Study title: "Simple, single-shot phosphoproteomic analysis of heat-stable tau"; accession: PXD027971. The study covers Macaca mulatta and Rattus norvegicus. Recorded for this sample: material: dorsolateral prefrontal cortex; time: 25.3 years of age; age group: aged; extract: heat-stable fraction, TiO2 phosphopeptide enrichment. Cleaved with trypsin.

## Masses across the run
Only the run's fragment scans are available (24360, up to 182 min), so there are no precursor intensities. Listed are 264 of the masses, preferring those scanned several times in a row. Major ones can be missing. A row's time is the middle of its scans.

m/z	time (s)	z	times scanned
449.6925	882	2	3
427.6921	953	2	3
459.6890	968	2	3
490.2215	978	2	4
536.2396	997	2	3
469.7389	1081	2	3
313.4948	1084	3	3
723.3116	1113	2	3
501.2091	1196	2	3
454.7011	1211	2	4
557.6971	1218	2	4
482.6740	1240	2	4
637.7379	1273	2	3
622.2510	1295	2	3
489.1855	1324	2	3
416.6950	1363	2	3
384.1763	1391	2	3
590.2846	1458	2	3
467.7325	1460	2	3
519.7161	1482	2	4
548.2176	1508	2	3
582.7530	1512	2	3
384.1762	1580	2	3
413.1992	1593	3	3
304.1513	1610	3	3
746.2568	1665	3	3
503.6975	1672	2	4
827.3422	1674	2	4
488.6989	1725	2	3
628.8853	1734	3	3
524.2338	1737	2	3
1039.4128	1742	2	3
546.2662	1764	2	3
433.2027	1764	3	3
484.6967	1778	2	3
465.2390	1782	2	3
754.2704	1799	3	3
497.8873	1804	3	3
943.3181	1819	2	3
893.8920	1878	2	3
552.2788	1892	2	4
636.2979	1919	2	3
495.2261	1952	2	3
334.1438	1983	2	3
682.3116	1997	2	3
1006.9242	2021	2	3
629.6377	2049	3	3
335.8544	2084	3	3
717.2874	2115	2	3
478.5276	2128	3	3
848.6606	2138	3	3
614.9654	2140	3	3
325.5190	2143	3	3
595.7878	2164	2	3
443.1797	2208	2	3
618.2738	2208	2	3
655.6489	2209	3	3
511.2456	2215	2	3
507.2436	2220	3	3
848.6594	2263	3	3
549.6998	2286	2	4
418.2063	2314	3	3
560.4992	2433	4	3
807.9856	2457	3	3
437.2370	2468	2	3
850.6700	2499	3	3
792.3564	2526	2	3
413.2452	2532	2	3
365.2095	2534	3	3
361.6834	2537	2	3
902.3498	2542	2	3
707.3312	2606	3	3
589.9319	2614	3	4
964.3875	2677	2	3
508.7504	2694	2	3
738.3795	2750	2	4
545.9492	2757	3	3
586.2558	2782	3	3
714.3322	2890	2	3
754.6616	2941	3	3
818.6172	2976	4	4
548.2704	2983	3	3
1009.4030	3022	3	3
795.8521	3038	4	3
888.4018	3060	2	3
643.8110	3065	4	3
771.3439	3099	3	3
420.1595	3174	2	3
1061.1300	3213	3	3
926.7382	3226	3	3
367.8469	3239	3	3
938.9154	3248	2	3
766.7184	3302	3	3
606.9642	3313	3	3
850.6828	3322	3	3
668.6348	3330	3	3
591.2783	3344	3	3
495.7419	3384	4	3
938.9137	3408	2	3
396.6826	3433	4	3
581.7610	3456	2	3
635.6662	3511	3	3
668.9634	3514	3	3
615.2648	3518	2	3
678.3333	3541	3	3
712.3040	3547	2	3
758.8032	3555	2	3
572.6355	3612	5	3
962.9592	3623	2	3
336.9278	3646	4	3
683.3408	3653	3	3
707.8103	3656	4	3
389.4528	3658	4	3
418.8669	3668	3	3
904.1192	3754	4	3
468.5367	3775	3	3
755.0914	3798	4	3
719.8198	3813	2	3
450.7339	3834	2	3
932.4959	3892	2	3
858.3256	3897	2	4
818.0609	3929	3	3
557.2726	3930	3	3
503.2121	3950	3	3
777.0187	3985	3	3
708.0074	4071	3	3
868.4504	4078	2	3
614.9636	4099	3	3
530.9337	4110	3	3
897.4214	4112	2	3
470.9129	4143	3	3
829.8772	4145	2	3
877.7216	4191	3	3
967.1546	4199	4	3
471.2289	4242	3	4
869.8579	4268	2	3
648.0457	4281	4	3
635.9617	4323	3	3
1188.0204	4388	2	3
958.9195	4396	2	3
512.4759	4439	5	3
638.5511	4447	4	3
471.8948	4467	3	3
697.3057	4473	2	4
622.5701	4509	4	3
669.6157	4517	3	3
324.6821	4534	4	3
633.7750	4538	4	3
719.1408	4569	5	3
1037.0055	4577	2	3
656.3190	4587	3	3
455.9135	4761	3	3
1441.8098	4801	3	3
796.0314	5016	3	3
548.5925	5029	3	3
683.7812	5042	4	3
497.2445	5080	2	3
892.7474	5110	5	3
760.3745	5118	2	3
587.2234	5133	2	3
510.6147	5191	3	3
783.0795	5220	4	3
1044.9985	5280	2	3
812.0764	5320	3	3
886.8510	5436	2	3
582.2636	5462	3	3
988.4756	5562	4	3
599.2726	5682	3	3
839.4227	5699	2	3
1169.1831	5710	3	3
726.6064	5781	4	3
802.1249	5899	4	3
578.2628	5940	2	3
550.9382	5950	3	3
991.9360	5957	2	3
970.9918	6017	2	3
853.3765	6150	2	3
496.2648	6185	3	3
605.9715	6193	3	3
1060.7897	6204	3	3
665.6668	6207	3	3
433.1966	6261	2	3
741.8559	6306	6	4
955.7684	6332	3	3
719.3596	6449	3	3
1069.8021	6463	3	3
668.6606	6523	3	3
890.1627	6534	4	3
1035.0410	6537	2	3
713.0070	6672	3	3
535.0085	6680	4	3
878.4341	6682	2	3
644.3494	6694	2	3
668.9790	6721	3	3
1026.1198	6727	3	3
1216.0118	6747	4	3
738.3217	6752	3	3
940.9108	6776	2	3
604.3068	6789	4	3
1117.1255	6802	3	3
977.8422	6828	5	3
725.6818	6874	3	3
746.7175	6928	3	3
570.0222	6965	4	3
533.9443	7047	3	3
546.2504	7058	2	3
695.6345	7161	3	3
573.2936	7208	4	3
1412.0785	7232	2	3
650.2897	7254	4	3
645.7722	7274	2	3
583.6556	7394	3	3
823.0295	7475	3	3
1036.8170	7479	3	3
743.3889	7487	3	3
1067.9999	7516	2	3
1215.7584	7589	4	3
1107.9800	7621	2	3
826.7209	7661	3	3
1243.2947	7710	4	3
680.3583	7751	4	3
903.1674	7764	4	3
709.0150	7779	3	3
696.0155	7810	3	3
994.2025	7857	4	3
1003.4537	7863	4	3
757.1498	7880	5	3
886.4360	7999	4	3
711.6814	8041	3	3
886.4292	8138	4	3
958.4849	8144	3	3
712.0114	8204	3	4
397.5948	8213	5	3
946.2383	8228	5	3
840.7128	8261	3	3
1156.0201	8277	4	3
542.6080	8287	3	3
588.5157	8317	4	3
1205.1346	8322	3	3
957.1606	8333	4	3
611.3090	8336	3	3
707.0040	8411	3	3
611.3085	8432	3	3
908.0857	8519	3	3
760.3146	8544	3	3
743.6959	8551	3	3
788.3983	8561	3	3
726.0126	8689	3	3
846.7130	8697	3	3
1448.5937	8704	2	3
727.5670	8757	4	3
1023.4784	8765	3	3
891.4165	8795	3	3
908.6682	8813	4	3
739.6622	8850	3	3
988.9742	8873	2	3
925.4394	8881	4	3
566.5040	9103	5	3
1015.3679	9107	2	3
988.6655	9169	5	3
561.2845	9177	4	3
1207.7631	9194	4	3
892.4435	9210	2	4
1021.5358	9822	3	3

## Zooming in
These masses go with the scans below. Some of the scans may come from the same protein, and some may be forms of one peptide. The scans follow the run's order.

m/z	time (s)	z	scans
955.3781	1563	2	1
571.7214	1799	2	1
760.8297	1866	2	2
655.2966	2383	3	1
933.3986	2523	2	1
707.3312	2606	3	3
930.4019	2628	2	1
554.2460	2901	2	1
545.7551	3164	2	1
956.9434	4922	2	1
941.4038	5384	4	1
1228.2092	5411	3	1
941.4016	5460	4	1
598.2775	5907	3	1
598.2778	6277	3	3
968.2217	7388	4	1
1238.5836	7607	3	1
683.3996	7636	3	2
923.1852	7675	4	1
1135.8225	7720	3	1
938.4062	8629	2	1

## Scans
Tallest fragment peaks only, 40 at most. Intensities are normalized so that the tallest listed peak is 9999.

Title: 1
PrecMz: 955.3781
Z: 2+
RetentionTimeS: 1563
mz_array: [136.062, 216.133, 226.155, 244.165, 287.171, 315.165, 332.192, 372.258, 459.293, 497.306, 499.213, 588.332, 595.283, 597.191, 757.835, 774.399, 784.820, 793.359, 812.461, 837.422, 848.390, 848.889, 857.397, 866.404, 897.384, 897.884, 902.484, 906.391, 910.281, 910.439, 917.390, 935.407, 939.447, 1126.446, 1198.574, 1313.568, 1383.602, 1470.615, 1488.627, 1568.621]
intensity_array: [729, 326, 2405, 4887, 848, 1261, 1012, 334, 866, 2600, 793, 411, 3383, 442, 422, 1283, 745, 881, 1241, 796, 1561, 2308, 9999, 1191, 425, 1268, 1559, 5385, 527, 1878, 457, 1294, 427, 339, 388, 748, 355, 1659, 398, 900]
Peptide candidates:
1) KADS[Phospho]DS[Phospho]EDKGEESKPK, 0.99
Protein: Chromobox 1 (CBX1, A0A5F7ZEG7)
Explained peaks: prec-H3PO4^2+ (906.39) | y2 (244.17) | y2-H2O (226.16) | y8 (902.48) | y7 (774.40) | b3 (315.17) | b14-H3PO4 (1568.62) | y4 (459.29) | a3 (287.17) | b5-H3PO4 (499.21) | y11 (1313.57) | b14-H3PO4^2+ (784.82) | b8-H3PO4 (910.28) | b5 (597.19) | y5 (588.33) | y3 (372.26)

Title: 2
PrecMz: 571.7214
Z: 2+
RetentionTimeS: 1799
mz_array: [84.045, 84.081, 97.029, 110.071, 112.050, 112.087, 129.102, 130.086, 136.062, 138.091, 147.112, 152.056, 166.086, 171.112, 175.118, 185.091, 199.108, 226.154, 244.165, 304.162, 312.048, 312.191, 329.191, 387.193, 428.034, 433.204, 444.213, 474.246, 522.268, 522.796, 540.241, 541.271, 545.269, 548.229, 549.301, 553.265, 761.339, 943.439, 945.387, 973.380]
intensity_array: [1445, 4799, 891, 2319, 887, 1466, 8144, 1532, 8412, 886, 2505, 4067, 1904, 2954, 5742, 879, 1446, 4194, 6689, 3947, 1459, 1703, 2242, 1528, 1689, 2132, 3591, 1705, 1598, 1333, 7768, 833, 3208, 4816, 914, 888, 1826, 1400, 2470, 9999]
Peptide candidates:
1) VS[Phospho]DSESEGPR, 0.85
2) VSDS[Phospho]ESEGPR, 0.05
Positional isomers that this scan does not fully resolve.
Protein: Protein IWS1 homolog (IWS1, G7NB48)
Explained peaks under the best match: y1 (175.12) | y5 (545.27) | y9-H3PO4 (945.39) | y3 (329.19) | y7 (761.34) | immonium R-NH3 (112.09) | immonium E-H2O (84.05)

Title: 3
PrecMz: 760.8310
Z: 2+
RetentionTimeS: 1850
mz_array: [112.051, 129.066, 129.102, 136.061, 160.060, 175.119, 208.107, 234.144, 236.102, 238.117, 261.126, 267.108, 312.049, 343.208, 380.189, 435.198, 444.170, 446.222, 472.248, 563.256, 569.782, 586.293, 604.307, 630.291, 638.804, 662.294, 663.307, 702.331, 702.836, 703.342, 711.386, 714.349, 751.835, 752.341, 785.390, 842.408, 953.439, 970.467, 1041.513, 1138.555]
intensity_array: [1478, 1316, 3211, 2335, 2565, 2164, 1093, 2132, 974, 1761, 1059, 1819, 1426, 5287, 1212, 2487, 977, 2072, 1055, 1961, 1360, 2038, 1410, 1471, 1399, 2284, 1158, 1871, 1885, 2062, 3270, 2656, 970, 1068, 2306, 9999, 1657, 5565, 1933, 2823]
Peptide candidates:
1) AGSS[Phospho]PAQGAQNEPAR, 0.75
2) AGS[Phospho]SPAQGAQNEPAR, 0.25
Positional isomers that this scan does not fully resolve.
Protein: Transcription factor 20 (TCF20, A0A5F7ZMJ1)
Explained peaks under the best match: y8 (842.41) | y9 (970.47) | y3 (343.21) | y11 (1138.56) | y6 (714.35) | y7 (785.39) | y1 (175.12) | y5 (586.29) | y10 (1041.51) | y9-NH3 (953.44) | y11^2+ (569.78) | b2 (129.07) | y4 (472.25)

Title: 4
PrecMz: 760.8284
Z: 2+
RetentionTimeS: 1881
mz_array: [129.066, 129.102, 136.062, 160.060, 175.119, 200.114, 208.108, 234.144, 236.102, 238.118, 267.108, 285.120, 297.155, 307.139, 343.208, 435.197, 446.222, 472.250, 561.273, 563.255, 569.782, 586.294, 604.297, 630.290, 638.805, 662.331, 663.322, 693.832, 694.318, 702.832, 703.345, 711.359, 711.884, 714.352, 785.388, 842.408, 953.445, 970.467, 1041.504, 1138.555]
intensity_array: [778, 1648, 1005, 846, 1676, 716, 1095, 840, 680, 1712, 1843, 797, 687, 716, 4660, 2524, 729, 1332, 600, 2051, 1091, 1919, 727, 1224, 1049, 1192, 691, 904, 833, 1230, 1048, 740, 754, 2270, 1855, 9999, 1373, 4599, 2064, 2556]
Peptide candidates:
1) AGSS[Phospho]PAQGAQNEPAR, 0.90
2) AGS[Phospho]SPAQGAQNEPAR, 0.05
Positional isomers that this scan does not fully resolve.
Protein: Transcription factor 20 (TCF20, A0A5F7ZMJ1)
Explained peaks under the best match: y8 (842.41) | y3 (343.21) | y9 (970.47) | y11 (1138.56) | y6 (714.35) | y10 (1041.50) | y5 (586.29) | y7 (785.39) | y1 (175.12) | y9-NH3 (953.45) | y4 (472.25) | y11^2+ (569.78) | b4-H3PO4 (285.12) | b2 (129.07) | y12-H3PO4^2+ (604.30) | PAQ internal (297.16) | y11-NH3^2+ (561.27)

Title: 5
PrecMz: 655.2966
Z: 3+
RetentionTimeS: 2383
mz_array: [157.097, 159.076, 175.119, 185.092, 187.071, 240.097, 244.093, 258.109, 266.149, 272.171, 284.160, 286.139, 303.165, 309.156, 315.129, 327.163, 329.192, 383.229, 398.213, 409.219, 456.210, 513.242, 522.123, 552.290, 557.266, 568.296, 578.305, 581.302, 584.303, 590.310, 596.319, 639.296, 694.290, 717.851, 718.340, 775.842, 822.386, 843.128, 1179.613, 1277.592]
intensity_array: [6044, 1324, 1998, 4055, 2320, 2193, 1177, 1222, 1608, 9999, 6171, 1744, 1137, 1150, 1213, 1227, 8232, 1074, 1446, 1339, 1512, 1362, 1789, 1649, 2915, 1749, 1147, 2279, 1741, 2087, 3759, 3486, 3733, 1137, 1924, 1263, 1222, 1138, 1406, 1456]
Peptide candidates:
1) VGEQDSAPTQEKPTS[Phospho]PGR, 0.98
Protein: Sorbin and SH3 domain containing 1 (SORBS1, F6QIE2)
Explained peaks: y3 (329.19) | b2 (157.10) | y6-H3PO4 (596.32) | y6 (694.29) | y11^2+ (639.30) | GE internal (187.07) | EQ-H2O internal (240.10) | y11-H3PO4^2+ (590.31) | y1 (175.12) | b3 (286.14) | PTQEK internal (584.30) | PTQE internal (456.21) | y11 (1277.59) | y4-H3PO4 (398.21) | y11-H3PO4 (1179.61) | SA internal (159.08) | y14^2+ (775.84) | PTQ internal (327.16) | EQ internal (258.11) | y7 (822.39) | GEQ internal (315.13) | QD internal (244.09) | PTQ-H2O internal (309.16)

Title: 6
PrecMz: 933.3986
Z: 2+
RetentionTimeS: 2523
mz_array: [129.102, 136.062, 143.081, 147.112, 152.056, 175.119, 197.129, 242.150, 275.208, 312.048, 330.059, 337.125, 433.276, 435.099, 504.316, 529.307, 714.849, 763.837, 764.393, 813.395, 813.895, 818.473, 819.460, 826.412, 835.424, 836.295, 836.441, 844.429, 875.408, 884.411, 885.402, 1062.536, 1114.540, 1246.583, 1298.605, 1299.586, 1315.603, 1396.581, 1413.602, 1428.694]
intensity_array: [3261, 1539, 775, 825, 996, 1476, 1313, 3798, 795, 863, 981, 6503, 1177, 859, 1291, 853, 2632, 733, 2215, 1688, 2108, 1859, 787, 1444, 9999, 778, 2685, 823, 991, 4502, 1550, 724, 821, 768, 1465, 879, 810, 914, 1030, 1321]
Peptide candidates:
1) AAVLS[Phospho]DS[Phospho]EDGEKASAKK, 0.99
Protein: Protein IWS1 homolog (IWS1, G7NB48)
Explained peaks: prec-H3PO4^2+ (884.41) | b3 (242.15) | y1-H2O (129.10) | y8 (818.47) | y5 (504.32) | y4 (433.28) | y1 (147.11) | y2 (275.21) | b2 (143.08) | y12-H3PO4 (1246.58) | y14-H3PO4^2+ (763.84) | y10 (1062.54)

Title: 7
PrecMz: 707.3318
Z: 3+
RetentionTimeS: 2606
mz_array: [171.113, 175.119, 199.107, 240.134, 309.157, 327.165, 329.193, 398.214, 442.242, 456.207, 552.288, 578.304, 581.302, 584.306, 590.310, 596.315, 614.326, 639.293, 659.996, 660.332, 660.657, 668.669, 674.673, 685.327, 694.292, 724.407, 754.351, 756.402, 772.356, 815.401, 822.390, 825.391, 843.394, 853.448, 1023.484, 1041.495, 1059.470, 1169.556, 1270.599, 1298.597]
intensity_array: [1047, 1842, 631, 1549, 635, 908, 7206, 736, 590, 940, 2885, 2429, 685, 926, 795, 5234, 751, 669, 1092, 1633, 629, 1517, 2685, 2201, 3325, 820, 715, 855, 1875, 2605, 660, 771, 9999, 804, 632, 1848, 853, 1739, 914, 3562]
Against scan 5, this peptide measures about 156.11 Da heavier. Recurring here: scan 5's y1, y3, y6, y7 and y11^2+. Moved by the same mass: that scan's b3 to 442.24 (b4 here).
Peptide candidates:
1) RVGEQDSAPTQEKPTS[Phospho]PGR, 0.98
Protein: Sorbin and SH3 domain containing 1 (SORBS1, F6QIE2)
Explained peaks: b8 (843.39) | y3 (329.19) | y6-H3PO4 (596.32) | b12 (1298.60) | y6 (694.29) | b5-H2O (552.29) | prec-H3PO4^3+ (674.67) | a8 (815.40) | b6 (685.33) | b7 (772.36) | b10 (1041.50) | y1 (175.12) | b11 (1169.56) | PT-CO internal (171.11) | PTQE internal (456.21) | PTQEK internal (584.31) | a12 (1270.60) | PTQ internal (327.17) | y7-H3PO4 (724.41) | y8-H3PO4 (853.45) | y11-H3PO4^2+ (590.31) | b8-H2O (825.39) | y4-H3PO4 (398.21) | b7-H2O (754.35) | y11^2+ (639.29) | y7 (822.39) | PTQ-H2O internal (309.16) | b10-H2O (1023.48) | PT internal (199.11) | b4 (442.24)

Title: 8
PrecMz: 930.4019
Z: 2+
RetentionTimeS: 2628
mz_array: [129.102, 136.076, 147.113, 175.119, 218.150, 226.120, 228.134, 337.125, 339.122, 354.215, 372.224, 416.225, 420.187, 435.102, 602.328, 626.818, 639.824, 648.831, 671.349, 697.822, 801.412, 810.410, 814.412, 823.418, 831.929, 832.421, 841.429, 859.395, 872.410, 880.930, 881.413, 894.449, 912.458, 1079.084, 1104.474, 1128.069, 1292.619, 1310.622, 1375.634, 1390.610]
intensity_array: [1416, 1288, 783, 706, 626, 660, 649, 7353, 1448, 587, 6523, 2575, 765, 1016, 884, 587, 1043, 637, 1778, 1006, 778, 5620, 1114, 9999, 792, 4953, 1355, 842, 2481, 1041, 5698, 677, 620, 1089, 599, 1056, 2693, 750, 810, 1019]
Peptide candidates:
1) LNAS[Phospho]PAAREETTS[Phospho]PGAK, 0.80
2) anything else, 0.20
Protein: Transcription factor 20 (TCF20, A0A5F7ZMJ1), if the peptide is right
Explained peaks: y4 (372.22) | prec-H3PO4^2+ (881.41) | y1-H2O (129.10) | b13-H3PO4 (1390.61) | y13^2+ (697.82) | y1 (147.11) | PGA internal (226.12) | b2 (228.13) | y13-H3PO4^2+ (648.83) | y2 (218.15) | y4-H2O (354.22)

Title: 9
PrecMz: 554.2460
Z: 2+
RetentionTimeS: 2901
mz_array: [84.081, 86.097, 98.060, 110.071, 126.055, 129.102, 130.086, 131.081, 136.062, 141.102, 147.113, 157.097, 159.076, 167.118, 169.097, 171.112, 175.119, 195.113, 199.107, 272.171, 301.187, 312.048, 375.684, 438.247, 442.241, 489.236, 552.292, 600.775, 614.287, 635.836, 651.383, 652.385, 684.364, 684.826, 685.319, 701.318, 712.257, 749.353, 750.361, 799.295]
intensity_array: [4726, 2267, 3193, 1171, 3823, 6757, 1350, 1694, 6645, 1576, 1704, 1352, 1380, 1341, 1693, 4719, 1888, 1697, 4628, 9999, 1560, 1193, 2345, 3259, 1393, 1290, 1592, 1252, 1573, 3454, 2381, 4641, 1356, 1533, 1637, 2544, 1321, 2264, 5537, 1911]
Peptide candidates: none found

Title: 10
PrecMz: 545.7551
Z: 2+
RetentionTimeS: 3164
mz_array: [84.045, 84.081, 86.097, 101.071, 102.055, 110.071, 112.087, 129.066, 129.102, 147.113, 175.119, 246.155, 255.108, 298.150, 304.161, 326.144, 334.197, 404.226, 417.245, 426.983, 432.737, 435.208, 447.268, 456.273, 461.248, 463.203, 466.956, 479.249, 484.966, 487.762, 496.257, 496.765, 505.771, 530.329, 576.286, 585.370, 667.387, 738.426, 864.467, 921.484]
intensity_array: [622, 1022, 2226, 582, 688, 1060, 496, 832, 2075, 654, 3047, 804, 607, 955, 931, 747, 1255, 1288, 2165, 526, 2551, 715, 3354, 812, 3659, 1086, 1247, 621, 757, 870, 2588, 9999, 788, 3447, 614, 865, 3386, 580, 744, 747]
Peptide candidates:
1) AGGS[Phospho]AHLLER, 0.99
Protein: Formin-2 (FMN2, A0A5F7ZP55)
Explained peaks: prec-H3PO4^2+ (496.77) | y9-H3PO4^2+ (461.25) | y4 (530.33) | y5 (667.39) | y1 (175.12) | y8-H3PO4^2+ (432.74) | immonium L/I (86.10) | y3 (417.25) | y7-H3PO4^2+ (404.23) | y5^2+ (334.20) | b6-H3PO4 (463.20) | immonium H (110.07) | y2 (304.16) | b2 (129.07) | b5-H3PO4 (326.14) | y9-H3PO4 (921.48) | y8-H3PO4 (864.47) | immonium E (102.06) | immonium E-H2O (84.05) | b7-H3PO4 (576.29) | b4-H3PO4 (255.11) | a2 (101.07) | y6 (738.43) | immonium R-NH3 (112.09)

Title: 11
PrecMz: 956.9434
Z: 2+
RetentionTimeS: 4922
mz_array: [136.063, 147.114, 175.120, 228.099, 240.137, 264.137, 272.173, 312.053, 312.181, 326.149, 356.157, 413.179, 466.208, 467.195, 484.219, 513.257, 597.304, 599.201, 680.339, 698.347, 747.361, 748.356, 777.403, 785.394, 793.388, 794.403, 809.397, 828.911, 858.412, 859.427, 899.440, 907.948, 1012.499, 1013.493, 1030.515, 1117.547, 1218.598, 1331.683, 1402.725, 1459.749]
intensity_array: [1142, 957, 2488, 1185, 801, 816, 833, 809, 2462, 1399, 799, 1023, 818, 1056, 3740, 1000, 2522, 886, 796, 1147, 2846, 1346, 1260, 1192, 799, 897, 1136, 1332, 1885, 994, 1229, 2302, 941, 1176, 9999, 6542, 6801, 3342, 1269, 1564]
Peptide candidates:
1) SAS[Phospho]QGALTSPSVSFSNHR, 0.75
2) S[Phospho]ASQGALTSPSVSFSNHR, 0.10
Positional isomers that this scan does not fully resolve.
Protein: Rho GTPase-activating protein 21 (ARHGAP21, A0A1D5RL14)
Explained peaks under the best match: y9 (1030.52) | y11 (1218.60) | y10 (1117.55) | b6-H3PO4 (484.22) | y12 (1331.68) | y6 (747.36) | b7-H3PO4 (597.30) | y1 (175.12) | y2 (312.18) | prec-H3PO4^2+ (907.95) | y14 (1459.75) | y16-H3PO4^2+ (828.91) | y13 (1402.73) | b3-H3PO4 (228.10) | y9-NH3 (1013.49) | b8-H3PO4 (698.35) | b5-H3PO4 (413.18) | y4 (513.26) | y9-H2O (1012.50) | y15^2+ (794.40) | b4-H3PO4 (356.16)

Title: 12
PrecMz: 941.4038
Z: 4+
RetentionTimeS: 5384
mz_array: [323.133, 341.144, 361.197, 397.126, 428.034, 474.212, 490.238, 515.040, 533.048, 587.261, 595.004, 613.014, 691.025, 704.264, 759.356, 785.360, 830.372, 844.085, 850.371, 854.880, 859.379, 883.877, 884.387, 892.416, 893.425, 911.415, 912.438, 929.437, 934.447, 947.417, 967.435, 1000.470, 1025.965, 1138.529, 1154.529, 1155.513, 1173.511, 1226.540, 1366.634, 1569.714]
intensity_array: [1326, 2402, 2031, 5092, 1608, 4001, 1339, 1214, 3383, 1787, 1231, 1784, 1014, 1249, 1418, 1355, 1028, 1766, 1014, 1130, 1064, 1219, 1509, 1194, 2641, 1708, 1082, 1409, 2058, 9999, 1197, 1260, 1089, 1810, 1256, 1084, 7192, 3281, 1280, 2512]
Peptide candidates:
1) ETPSSS[Phospho]PVS[Phospho]PQETPQHESKPGLEPEPSSADEWR, 0.20
2) ET[Phospho]PSSSPVS[Phospho]PQETPQHESKPGLEPEPSSADEWR, 0.10
3) ET[Phospho]PSSS[Phospho]PVSPQETPQHESKPGLEPEPSSADEWR, 0.10
4) ETPSSS[Phospho]PVSPQET[Phospho]PQHESKPGLEPEPSSADEWR, 0.10
5) anything else, 0.50
Positional isomers that this scan does not fully resolve.
Protein: Sorbin and SH3 domain containing 1 (SORBS1, F6QIE2), if the peptide is right
Explained peaks under the best match: y8 (947.42) | y10 (1173.51) | y8^2+ (474.21) | y14 (1569.71) | y2 (361.20) | y20^2+ (1138.53) | y10^2+ (587.26) | y20^3+ (759.36) | y14^2+ (785.36) | y3 (490.24) | y31^4+ (883.88) | y18^2+ (1025.97) | y7 (850.37)

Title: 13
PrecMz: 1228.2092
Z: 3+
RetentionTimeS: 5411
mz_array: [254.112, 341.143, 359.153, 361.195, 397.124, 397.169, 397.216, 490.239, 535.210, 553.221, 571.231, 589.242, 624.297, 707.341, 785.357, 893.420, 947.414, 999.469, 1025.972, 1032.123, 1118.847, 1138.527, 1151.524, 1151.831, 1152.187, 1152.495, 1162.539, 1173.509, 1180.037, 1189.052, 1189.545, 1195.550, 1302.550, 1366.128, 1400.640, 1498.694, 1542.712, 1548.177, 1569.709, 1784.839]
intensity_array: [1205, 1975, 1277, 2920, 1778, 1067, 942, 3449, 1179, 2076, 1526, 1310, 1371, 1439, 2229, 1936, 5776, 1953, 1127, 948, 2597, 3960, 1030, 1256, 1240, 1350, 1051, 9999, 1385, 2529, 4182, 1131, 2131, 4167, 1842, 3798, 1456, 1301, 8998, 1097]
Peptide candidates:
1) ETPSSSPVS[Phospho]PQETPQHESKPGLEPEPSSADEWR, 0.85
2) anything else, 0.15
Protein: Sorbin and SH3 domain containing 1 (SORBS1, F6QIE2)
Explained peaks: y10 (1173.51) | y14 (1569.71) | y8 (947.41) | y21^2+ M+1 (1189.55) | y24^2+ (1366.13) | y20^2+ (1138.53) | y27-H3PO4^2+ (1498.69) | y3 (490.24) | y2 (361.20) | y21^2+ (1189.05) | b8 (785.36) | y11 (1302.55) | QET-H2O internal (341.14) | y25-H3PO4^2+ (1400.64) | b6-H2O (571.23) | PQHESK internal (707.34) | y21-H2O^2+ (1180.04) | b6 (589.24) | QET internal (359.15) | prec-H3PO4^3+ (1195.55) | y18^2+ (1025.97) | y16 (1784.84) | b4-H2O (397.17)

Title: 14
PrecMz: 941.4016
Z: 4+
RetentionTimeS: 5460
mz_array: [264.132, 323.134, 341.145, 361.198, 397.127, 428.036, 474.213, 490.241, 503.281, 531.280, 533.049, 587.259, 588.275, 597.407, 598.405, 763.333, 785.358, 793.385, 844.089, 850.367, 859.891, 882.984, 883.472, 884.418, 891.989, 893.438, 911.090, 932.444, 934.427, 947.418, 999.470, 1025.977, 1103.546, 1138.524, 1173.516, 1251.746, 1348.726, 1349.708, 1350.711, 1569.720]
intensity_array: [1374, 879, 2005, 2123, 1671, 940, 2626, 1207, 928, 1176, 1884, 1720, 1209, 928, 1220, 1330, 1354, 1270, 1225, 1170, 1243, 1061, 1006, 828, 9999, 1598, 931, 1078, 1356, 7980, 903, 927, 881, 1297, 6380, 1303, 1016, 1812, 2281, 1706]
Peptide candidates:
1) ETPSSS[Phospho]PVS[Phospho]PQETPQHESKPGLEPEPSSADEWR, 0.20
2) ET[Phospho]PSSSPVS[Phospho]PQETPQHESKPGLEPEPSSADEWR, 0.10
3) ET[Phospho]PSSS[Phospho]PVSPQETPQHESKPGLEPEPSSADEWR, 0.10
4) ETPSSS[Phospho]PVSPQET[Phospho]PQHESKPGLEPEPSSADEWR, 0.10
5) anything else, 0.50
Positional isomers that this scan does not fully resolve.
Protein: Sorbin and SH3 domain containing 1 (SORBS1, F6QIE2), if the peptide is right
Explained peaks under the best match: y8 (947.42) | y10 (1173.52) | y8^2+ (474.21) | y2 (361.20) | y10^2+ (587.26) | y14 (1569.72) | y14^2+ (785.36) | y6 (763.33) | y20^2+ (1138.52) | y3 (490.24) | y7 (850.37) | y24^3+ (911.09) | y18^2+ (1025.98) | y16-NH3^2+ (884.42)

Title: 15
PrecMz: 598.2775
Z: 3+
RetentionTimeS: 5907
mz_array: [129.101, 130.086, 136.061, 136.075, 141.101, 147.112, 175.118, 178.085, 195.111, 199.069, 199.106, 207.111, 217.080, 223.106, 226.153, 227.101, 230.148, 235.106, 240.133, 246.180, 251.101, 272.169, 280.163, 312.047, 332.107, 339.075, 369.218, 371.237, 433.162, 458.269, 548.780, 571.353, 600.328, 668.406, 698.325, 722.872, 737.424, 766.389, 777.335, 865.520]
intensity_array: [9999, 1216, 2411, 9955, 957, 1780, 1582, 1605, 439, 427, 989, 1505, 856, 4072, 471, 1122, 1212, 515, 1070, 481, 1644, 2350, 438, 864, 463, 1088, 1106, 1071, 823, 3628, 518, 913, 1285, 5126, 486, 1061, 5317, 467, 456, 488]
Peptide candidates:
1) YSFSEDTKS[Phospho]PLSVPR, 0.99
Protein: Sorbin and SH3 domain containing 1 (SORBS1, F6QIE2)
Explained peaks: immonium Y (136.08) | y7-H3PO4 (737.42) | y6 (668.41) | a2 (223.11) | y4 (458.27) | y2 (272.17) | b2 (251.10) | y1 (175.12) | SF-CO internal (207.11) | TK internal (230.15) | y7-H3PO4^2+ (369.22) | y3 (371.24) | y13-H3PO4^2+ (722.87) | y5 (571.35) | SE internal (217.08) | SF internal (235.11) | y8-H3PO4 (865.52) | y12^2+ (698.33) | y14-H3PO4^2+ (766.39) | SED internal (332.11) | SE-H2O internal (199.07)

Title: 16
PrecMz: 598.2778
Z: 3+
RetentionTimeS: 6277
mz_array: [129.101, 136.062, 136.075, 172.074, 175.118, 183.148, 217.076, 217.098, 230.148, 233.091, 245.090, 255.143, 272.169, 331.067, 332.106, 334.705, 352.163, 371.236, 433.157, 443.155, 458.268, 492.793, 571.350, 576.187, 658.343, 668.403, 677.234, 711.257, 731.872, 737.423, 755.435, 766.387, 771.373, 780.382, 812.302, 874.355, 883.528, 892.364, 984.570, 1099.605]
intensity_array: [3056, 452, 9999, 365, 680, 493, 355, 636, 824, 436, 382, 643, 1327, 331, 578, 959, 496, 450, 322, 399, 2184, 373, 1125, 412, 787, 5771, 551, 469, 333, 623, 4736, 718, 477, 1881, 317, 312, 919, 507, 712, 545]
Same precursor as scan 15, but 6 min later. A modification may sit on another residue here, which would move the fragments between the two sites. Recurring here: that scan's y1, y2, y3, y4, y5 and y6.
Peptide candidates:
1) YS[Phospho]FSEDTKSPLSVPR, 0.99
Protein: Sorbin and SH3 domain containing 1 (SORBS1, F6QIE2)
Explained peaks: immonium Y (136.08) | y6 (668.40) | y7 (755.44) | y4 (458.27) | y2 (272.17) | y5 (571.35) | y6^2+ (334.71) | y8 (883.53) | TK internal (230.15) | y12^2+ (658.34) | y14-H3PO4^2+ (766.39) | y9 (984.57) | y1 (175.12) | y2-NH3 (255.14) | y7-H2O (737.42) | SED internal (332.11) | y10 (1099.61) | b6-H3PO4 (711.26) | y3 (371.24) | b2-H3PO4 (233.09) | y9^2+ (492.79) | y13^2+ (731.87) | b2 (331.07) | b7-H3PO4 (812.30)

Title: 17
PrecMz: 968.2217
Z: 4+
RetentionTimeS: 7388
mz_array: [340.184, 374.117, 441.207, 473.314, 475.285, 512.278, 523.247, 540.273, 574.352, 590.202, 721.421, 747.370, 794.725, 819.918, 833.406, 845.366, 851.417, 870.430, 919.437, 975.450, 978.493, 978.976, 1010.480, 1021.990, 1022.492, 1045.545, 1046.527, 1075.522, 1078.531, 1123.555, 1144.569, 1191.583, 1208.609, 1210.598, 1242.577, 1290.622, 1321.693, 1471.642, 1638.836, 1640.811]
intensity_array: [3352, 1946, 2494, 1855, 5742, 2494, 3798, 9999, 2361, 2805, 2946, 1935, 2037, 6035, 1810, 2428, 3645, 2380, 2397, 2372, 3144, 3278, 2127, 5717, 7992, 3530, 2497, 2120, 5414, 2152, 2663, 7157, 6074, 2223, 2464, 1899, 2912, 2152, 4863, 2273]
Peptide candidates:
1) APSANVPQSSAISPT[Phospho]PEISSETPGYIYSSNFHAVKR, 0.45
2) APSANVPQSSAIS[Phospho]PTPEISSETPGYIYSSNFHAVKR, 0.40
Positional isomers that this scan does not fully resolve.
Protein: Sorbin and SH3 domain containing 1 (SORBS1, F6QIE2)
Explained peaks under the best match: b6 (540.27) | y18^2+ M+1 (1022.49) | y21^2+ (1191.58) | y10 (1208.61) | y14^2+ (819.92) | y18^2+ (1021.99) | y19^2+ (1078.53) | y14 (1638.84) | b6-NH3 (523.25) | y9 (1045.55) | PEI internal (340.18) | y11 (1321.69) | b5 (441.21) | a6 (512.28) | y15^2+ (870.43) | b13 (1210.60) | b12 (1123.56) | b15-NH3 (1471.64) | b11 (1010.48) | y21^3+ (794.73) | b8-H2O (747.37) | b14-NH3 (1290.62) | y4 (473.31)

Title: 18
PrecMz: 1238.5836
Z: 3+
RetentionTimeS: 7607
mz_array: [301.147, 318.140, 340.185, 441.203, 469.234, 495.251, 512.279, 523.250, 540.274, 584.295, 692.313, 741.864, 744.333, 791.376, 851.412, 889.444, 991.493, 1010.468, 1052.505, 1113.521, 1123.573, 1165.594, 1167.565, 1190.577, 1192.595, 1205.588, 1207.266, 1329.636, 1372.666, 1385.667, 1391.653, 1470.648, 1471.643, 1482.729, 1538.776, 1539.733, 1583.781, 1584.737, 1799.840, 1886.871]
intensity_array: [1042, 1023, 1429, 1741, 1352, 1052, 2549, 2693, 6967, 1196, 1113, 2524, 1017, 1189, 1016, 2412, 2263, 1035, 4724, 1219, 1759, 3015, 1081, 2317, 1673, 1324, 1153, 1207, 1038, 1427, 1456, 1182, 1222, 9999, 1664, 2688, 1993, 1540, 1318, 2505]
Peptide candidates:
1) APSANVPQSSAIS[Phospho]PTPEISSETPGYIYSSNFHAVK, 0.65
2) APSANVPQSSAISPT[Phospho]PEISSETPGYIYSSNFHAVK, 0.20
3) anything else, 0.15
Positional isomers that this scan does not fully resolve.
Protein: Sorbin and SH3 domain containing 1 (SORBS1, F6QIE2)
Explained peaks under the best match: y13 (1482.73) | b6 (540.27) | y9 (1052.51) | y10 (1165.59) | b6-NH3 (523.25) | a6 (512.28) | y13^2+ (741.86) | y17 (1886.87) | y8 (889.44) | y18-H2O^2+ (991.49) | y14 (1583.78) | b12 (1123.57) | b5 (441.20) | b13-H3PO4 (1192.60) | PEI internal (340.19) | y12 (1385.67) | PSANV internal (469.23) | y16 (1799.84) | b15-NH3 (1471.64) | y20^2+ (1113.52) | PQSSAI internal (584.30) | b15-H2O (1470.65) | b11 (1010.47) | PGY internal (318.14)

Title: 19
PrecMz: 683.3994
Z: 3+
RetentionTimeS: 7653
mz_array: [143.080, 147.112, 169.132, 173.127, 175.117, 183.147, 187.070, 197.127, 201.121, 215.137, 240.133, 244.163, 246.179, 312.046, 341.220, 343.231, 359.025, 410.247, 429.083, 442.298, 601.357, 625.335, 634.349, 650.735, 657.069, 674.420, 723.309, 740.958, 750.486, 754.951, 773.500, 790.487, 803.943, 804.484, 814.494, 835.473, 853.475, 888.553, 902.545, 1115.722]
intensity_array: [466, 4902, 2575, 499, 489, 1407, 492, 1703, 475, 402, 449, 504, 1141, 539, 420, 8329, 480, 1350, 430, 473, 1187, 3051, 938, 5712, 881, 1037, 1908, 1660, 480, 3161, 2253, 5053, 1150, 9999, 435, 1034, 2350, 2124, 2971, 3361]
Peptide candidates:
1) RALS[Phospho]SAGPIPIRPPIVPVK, 0.60
2) RALSS[Phospho]AGPIPIRPPIVPVK, 0.25
Positional isomers that this scan does not fully resolve.
Protein: MTSS I-BAR domain containing 2 (MTSS2, A0A1D5QYL3)
Explained peaks under the best match: b16-H3PO4^2+ (804.48) | y3 (343.23) | prec-H3PO4^3+ (650.74) | y1 (147.11) | y10 (1115.72) | b15-H3PO4^2+ (754.95) | b7-H3PO4 (625.34) | b18-H3PO4^2+ (902.55) | VP-CO internal (169.13) | b16^2+ (853.48) | y8-NH3 (888.55) | b7 (723.31) | VP internal (197.13) | b4-H3PO4 (410.25) | b12-H3PO4^2+ (601.36) | b15^2+ (803.94) | y2 (246.18) | b9-H3PO4 (835.47) | y4 (442.30)

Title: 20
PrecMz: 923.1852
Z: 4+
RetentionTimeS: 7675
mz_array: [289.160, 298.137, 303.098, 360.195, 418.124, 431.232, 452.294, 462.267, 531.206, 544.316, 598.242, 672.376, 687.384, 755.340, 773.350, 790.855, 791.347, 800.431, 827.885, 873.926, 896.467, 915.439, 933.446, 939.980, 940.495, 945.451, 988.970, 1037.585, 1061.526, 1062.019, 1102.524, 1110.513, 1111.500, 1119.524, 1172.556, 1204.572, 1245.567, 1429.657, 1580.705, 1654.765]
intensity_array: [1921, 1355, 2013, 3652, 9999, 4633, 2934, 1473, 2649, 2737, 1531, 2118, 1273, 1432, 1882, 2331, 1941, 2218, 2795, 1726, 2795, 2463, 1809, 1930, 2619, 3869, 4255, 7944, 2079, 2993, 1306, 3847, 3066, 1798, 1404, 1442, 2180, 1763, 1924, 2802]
Peptide candidates:
1) RLS[Phospho]LPNTAWGSPSPEAAGYPGAGAEDEQQQLAANR, 0.85
2) anything else, 0.15
Protein: MTSS I-BAR domain containing 2 (MTSS2, A0A1D5QYL3)
Explained peaks: y4 (431.23) | y3 (360.20) | b4-H3PO4 (452.29) | y16 (1654.77) | y16^2+ (827.89) | y5 (544.32) | b8-H2O (915.44) | y7 (800.43) | b11-H2O (1245.57) | y6 (672.38) | y2 (289.16) | b8 (933.45) | b9 (1119.52) | y13 (1429.66) | y10 (1172.56) | PEA internal (298.14)

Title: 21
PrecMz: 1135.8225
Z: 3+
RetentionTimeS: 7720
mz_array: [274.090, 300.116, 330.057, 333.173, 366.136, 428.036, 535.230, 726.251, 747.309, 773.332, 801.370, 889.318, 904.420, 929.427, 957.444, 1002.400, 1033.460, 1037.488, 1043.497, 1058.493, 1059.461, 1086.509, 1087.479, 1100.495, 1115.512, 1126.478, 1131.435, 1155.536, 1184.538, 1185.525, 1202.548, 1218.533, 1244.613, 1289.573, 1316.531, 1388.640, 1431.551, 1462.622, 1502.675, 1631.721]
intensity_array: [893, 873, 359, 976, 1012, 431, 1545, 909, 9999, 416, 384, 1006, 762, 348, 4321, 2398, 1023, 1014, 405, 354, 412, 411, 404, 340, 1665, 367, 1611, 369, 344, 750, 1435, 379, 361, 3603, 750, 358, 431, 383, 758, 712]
Peptide candidates:
1) T[Phospho]RSWDYIEGQDETLENVSSGTPIPDSN[Deamidated]GEK, 0.90
Protein: Rho GTPase-activating protein 21 (ARHGAP21, A0A1D5RL14)
Explained peaks: y7 (747.31) | y9 (957.44) | y13 (1289.57) | b7 (1002.40) | y11 (1115.51) | b8 (1131.44) | y5 (535.23) | y12 (1202.55) | b8-H3PO4 (1033.46) | b6 (889.32) | y3 (333.17) | b5 (726.25) | PDS internal (300.12) | b7-H3PO4 (904.42) | y15 (1502.68) | y12-NH3 (1185.53) | b10 (1316.53) | y16 (1631.72) | b11 (1431.55) | b12-H3PO4 (1462.62) | b10-H3PO4 (1218.53) | y14 (1388.64) | y10 (1058.49) | y12-H2O (1184.54) | y21-H2O^2+ (1100.50)

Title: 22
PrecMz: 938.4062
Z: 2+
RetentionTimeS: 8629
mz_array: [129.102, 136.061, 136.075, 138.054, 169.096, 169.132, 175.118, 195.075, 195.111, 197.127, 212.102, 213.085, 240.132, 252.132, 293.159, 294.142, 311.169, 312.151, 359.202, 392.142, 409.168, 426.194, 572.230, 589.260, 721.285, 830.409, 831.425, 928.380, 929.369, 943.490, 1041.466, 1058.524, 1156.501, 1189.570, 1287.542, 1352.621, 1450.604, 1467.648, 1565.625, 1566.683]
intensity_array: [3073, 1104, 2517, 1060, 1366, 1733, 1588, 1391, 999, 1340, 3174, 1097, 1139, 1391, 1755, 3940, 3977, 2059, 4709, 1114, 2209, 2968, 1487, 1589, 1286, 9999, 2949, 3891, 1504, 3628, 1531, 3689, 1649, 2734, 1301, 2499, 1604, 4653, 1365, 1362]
Peptide candidates:
1) NPVDYMDLPFSAS[Phospho]PSR, 0.85
2) NPVDYMDLPFS[Phospho]ASPSR, 0.10
Positional isomers that this scan does not fully resolve.
Protein: Sorbin and SH3 domain containing 1 (SORBS1, F6QIE2)
Explained peaks under the best match: y8-H3PO4 (830.41) | y3 (359.20) | y13-H3PO4 (1467.65) | b3 (311.17) | b3-NH3 (294.14) | y8 (928.38) | y10-H3PO4 (1058.52) | y9-H3PO4 (943.49) | b2 (212.10) | b4 (426.19) | y11-H3PO4 (1189.57) | immonium Y (136.08) | y12-H3PO4 (1352.62) | b4-NH3 (409.17) | PVD internal (312.15) | b3-H2O (293.16) | PV-CO internal (169.13) | y10 (1156.50) | y12 (1450.60) | b5 (589.26) | y1 (175.12) | y9 (1041.47) | b5-NH3 (572.23) | b2-NH3 (195.08) | y13 (1565.63) | PV internal (197.13) | y11 (1287.54) | PVDYMD internal (721.29)

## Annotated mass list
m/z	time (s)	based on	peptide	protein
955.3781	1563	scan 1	KADS[Phospho]DS[Phospho]EDKGEESKPK	CBX1
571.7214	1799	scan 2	VS[Phospho]DSESEGPR (site uncertain)	IWS1
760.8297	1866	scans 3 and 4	AGSS[Phospho]PAQGAQNEPAR (site uncertain)	TCF20
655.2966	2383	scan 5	VGEQDSAPTQEKPTS[Phospho]PGR	SORBS1
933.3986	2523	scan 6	AAVLS[Phospho]DS[Phospho]EDGEKASAKK	IWS1
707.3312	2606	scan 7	RVGEQDSAPTQEKPTS[Phospho]PGR	SORBS1
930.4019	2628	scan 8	LNAS[Phospho]PAAREETTS[Phospho]PGAK (uncertain)	TCF20, if the peptide is right
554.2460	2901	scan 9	no label	-
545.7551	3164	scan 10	AGGS[Phospho]AHLLER	FMN2
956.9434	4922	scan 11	SAS[Phospho]QGALTSPSVSFSNHR (site uncertain)	ARHGAP21
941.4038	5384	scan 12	ETPSSS[Phospho]PVS[Phospho]PQETPQHESKPGLEPEPSSADEWR (only a guess)	SORBS1, if the peptide is right
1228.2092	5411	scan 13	ETPSSSPVS[Phospho]PQETPQHESKPGLEPEPSSADEWR	SORBS1
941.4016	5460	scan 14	ETPSSS[Phospho]PVS[Phospho]PQETPQHESKPGLEPEPSSADEWR (only a guess)	SORBS1, if the peptide is right
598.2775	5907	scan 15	YSFSEDTKS[Phospho]PLSVPR	SORBS1
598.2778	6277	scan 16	YS[Phospho]FSEDTKSPLSVPR	SORBS1
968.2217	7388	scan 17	APSANVPQSSAISPT[Phospho]PEISSETPGYIYSSNFHAVKR (site uncertain)	SORBS1
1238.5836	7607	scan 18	APSANVPQSSAIS[Phospho]PTPEISSETPGYIYSSNFHAVK (site uncertain)	SORBS1
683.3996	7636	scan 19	RALS[Phospho]SAGPIPIRPPIVPVK (site uncertain)	MTSS2
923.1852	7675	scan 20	RLS[Phospho]LPNTAWGSPSPEAAGYPGAGAEDEQQQLAANR	MTSS2
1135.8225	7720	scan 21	T[Phospho]RSWDYIEGQDETLENVSSGTPIPDSN[Deamidated]GEK	ARHGAP21
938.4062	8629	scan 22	NPVDYMDLPFSAS[Phospho]PSR (site uncertain)	SORBS1

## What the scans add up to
- Scans 2 and 6: 2 peptides of Protein IWS1 homolog (IWS1, G7NB48). These scans cover residues 299-308 and 394-410 of its 819 residues.
- Scans 5, 7, 13, 15, 16, 17, 18 and 22: 7 peptides of Sorbin and SH3 domain containing 1 (SORBS1, F6QIE2). These scans cover residues 81-113, 212-230, 295-309, 459-494 and 1257-1272 of its 1358 residues. Scans 12 and 14 may belong here too.
- Scans 11 and 21: 2 peptides of Rho GTPase-activating protein 21 (ARHGAP21, A0A1D5RL14). These scans cover residues 475-522 of its 1992 residues.
- Scans 19 and 20: 2 peptides of MTSS I-BAR domain containing 2 (MTSS2, A0A1D5QYL3). These scans cover residues 678-696 and 739-773 of its 849 residues.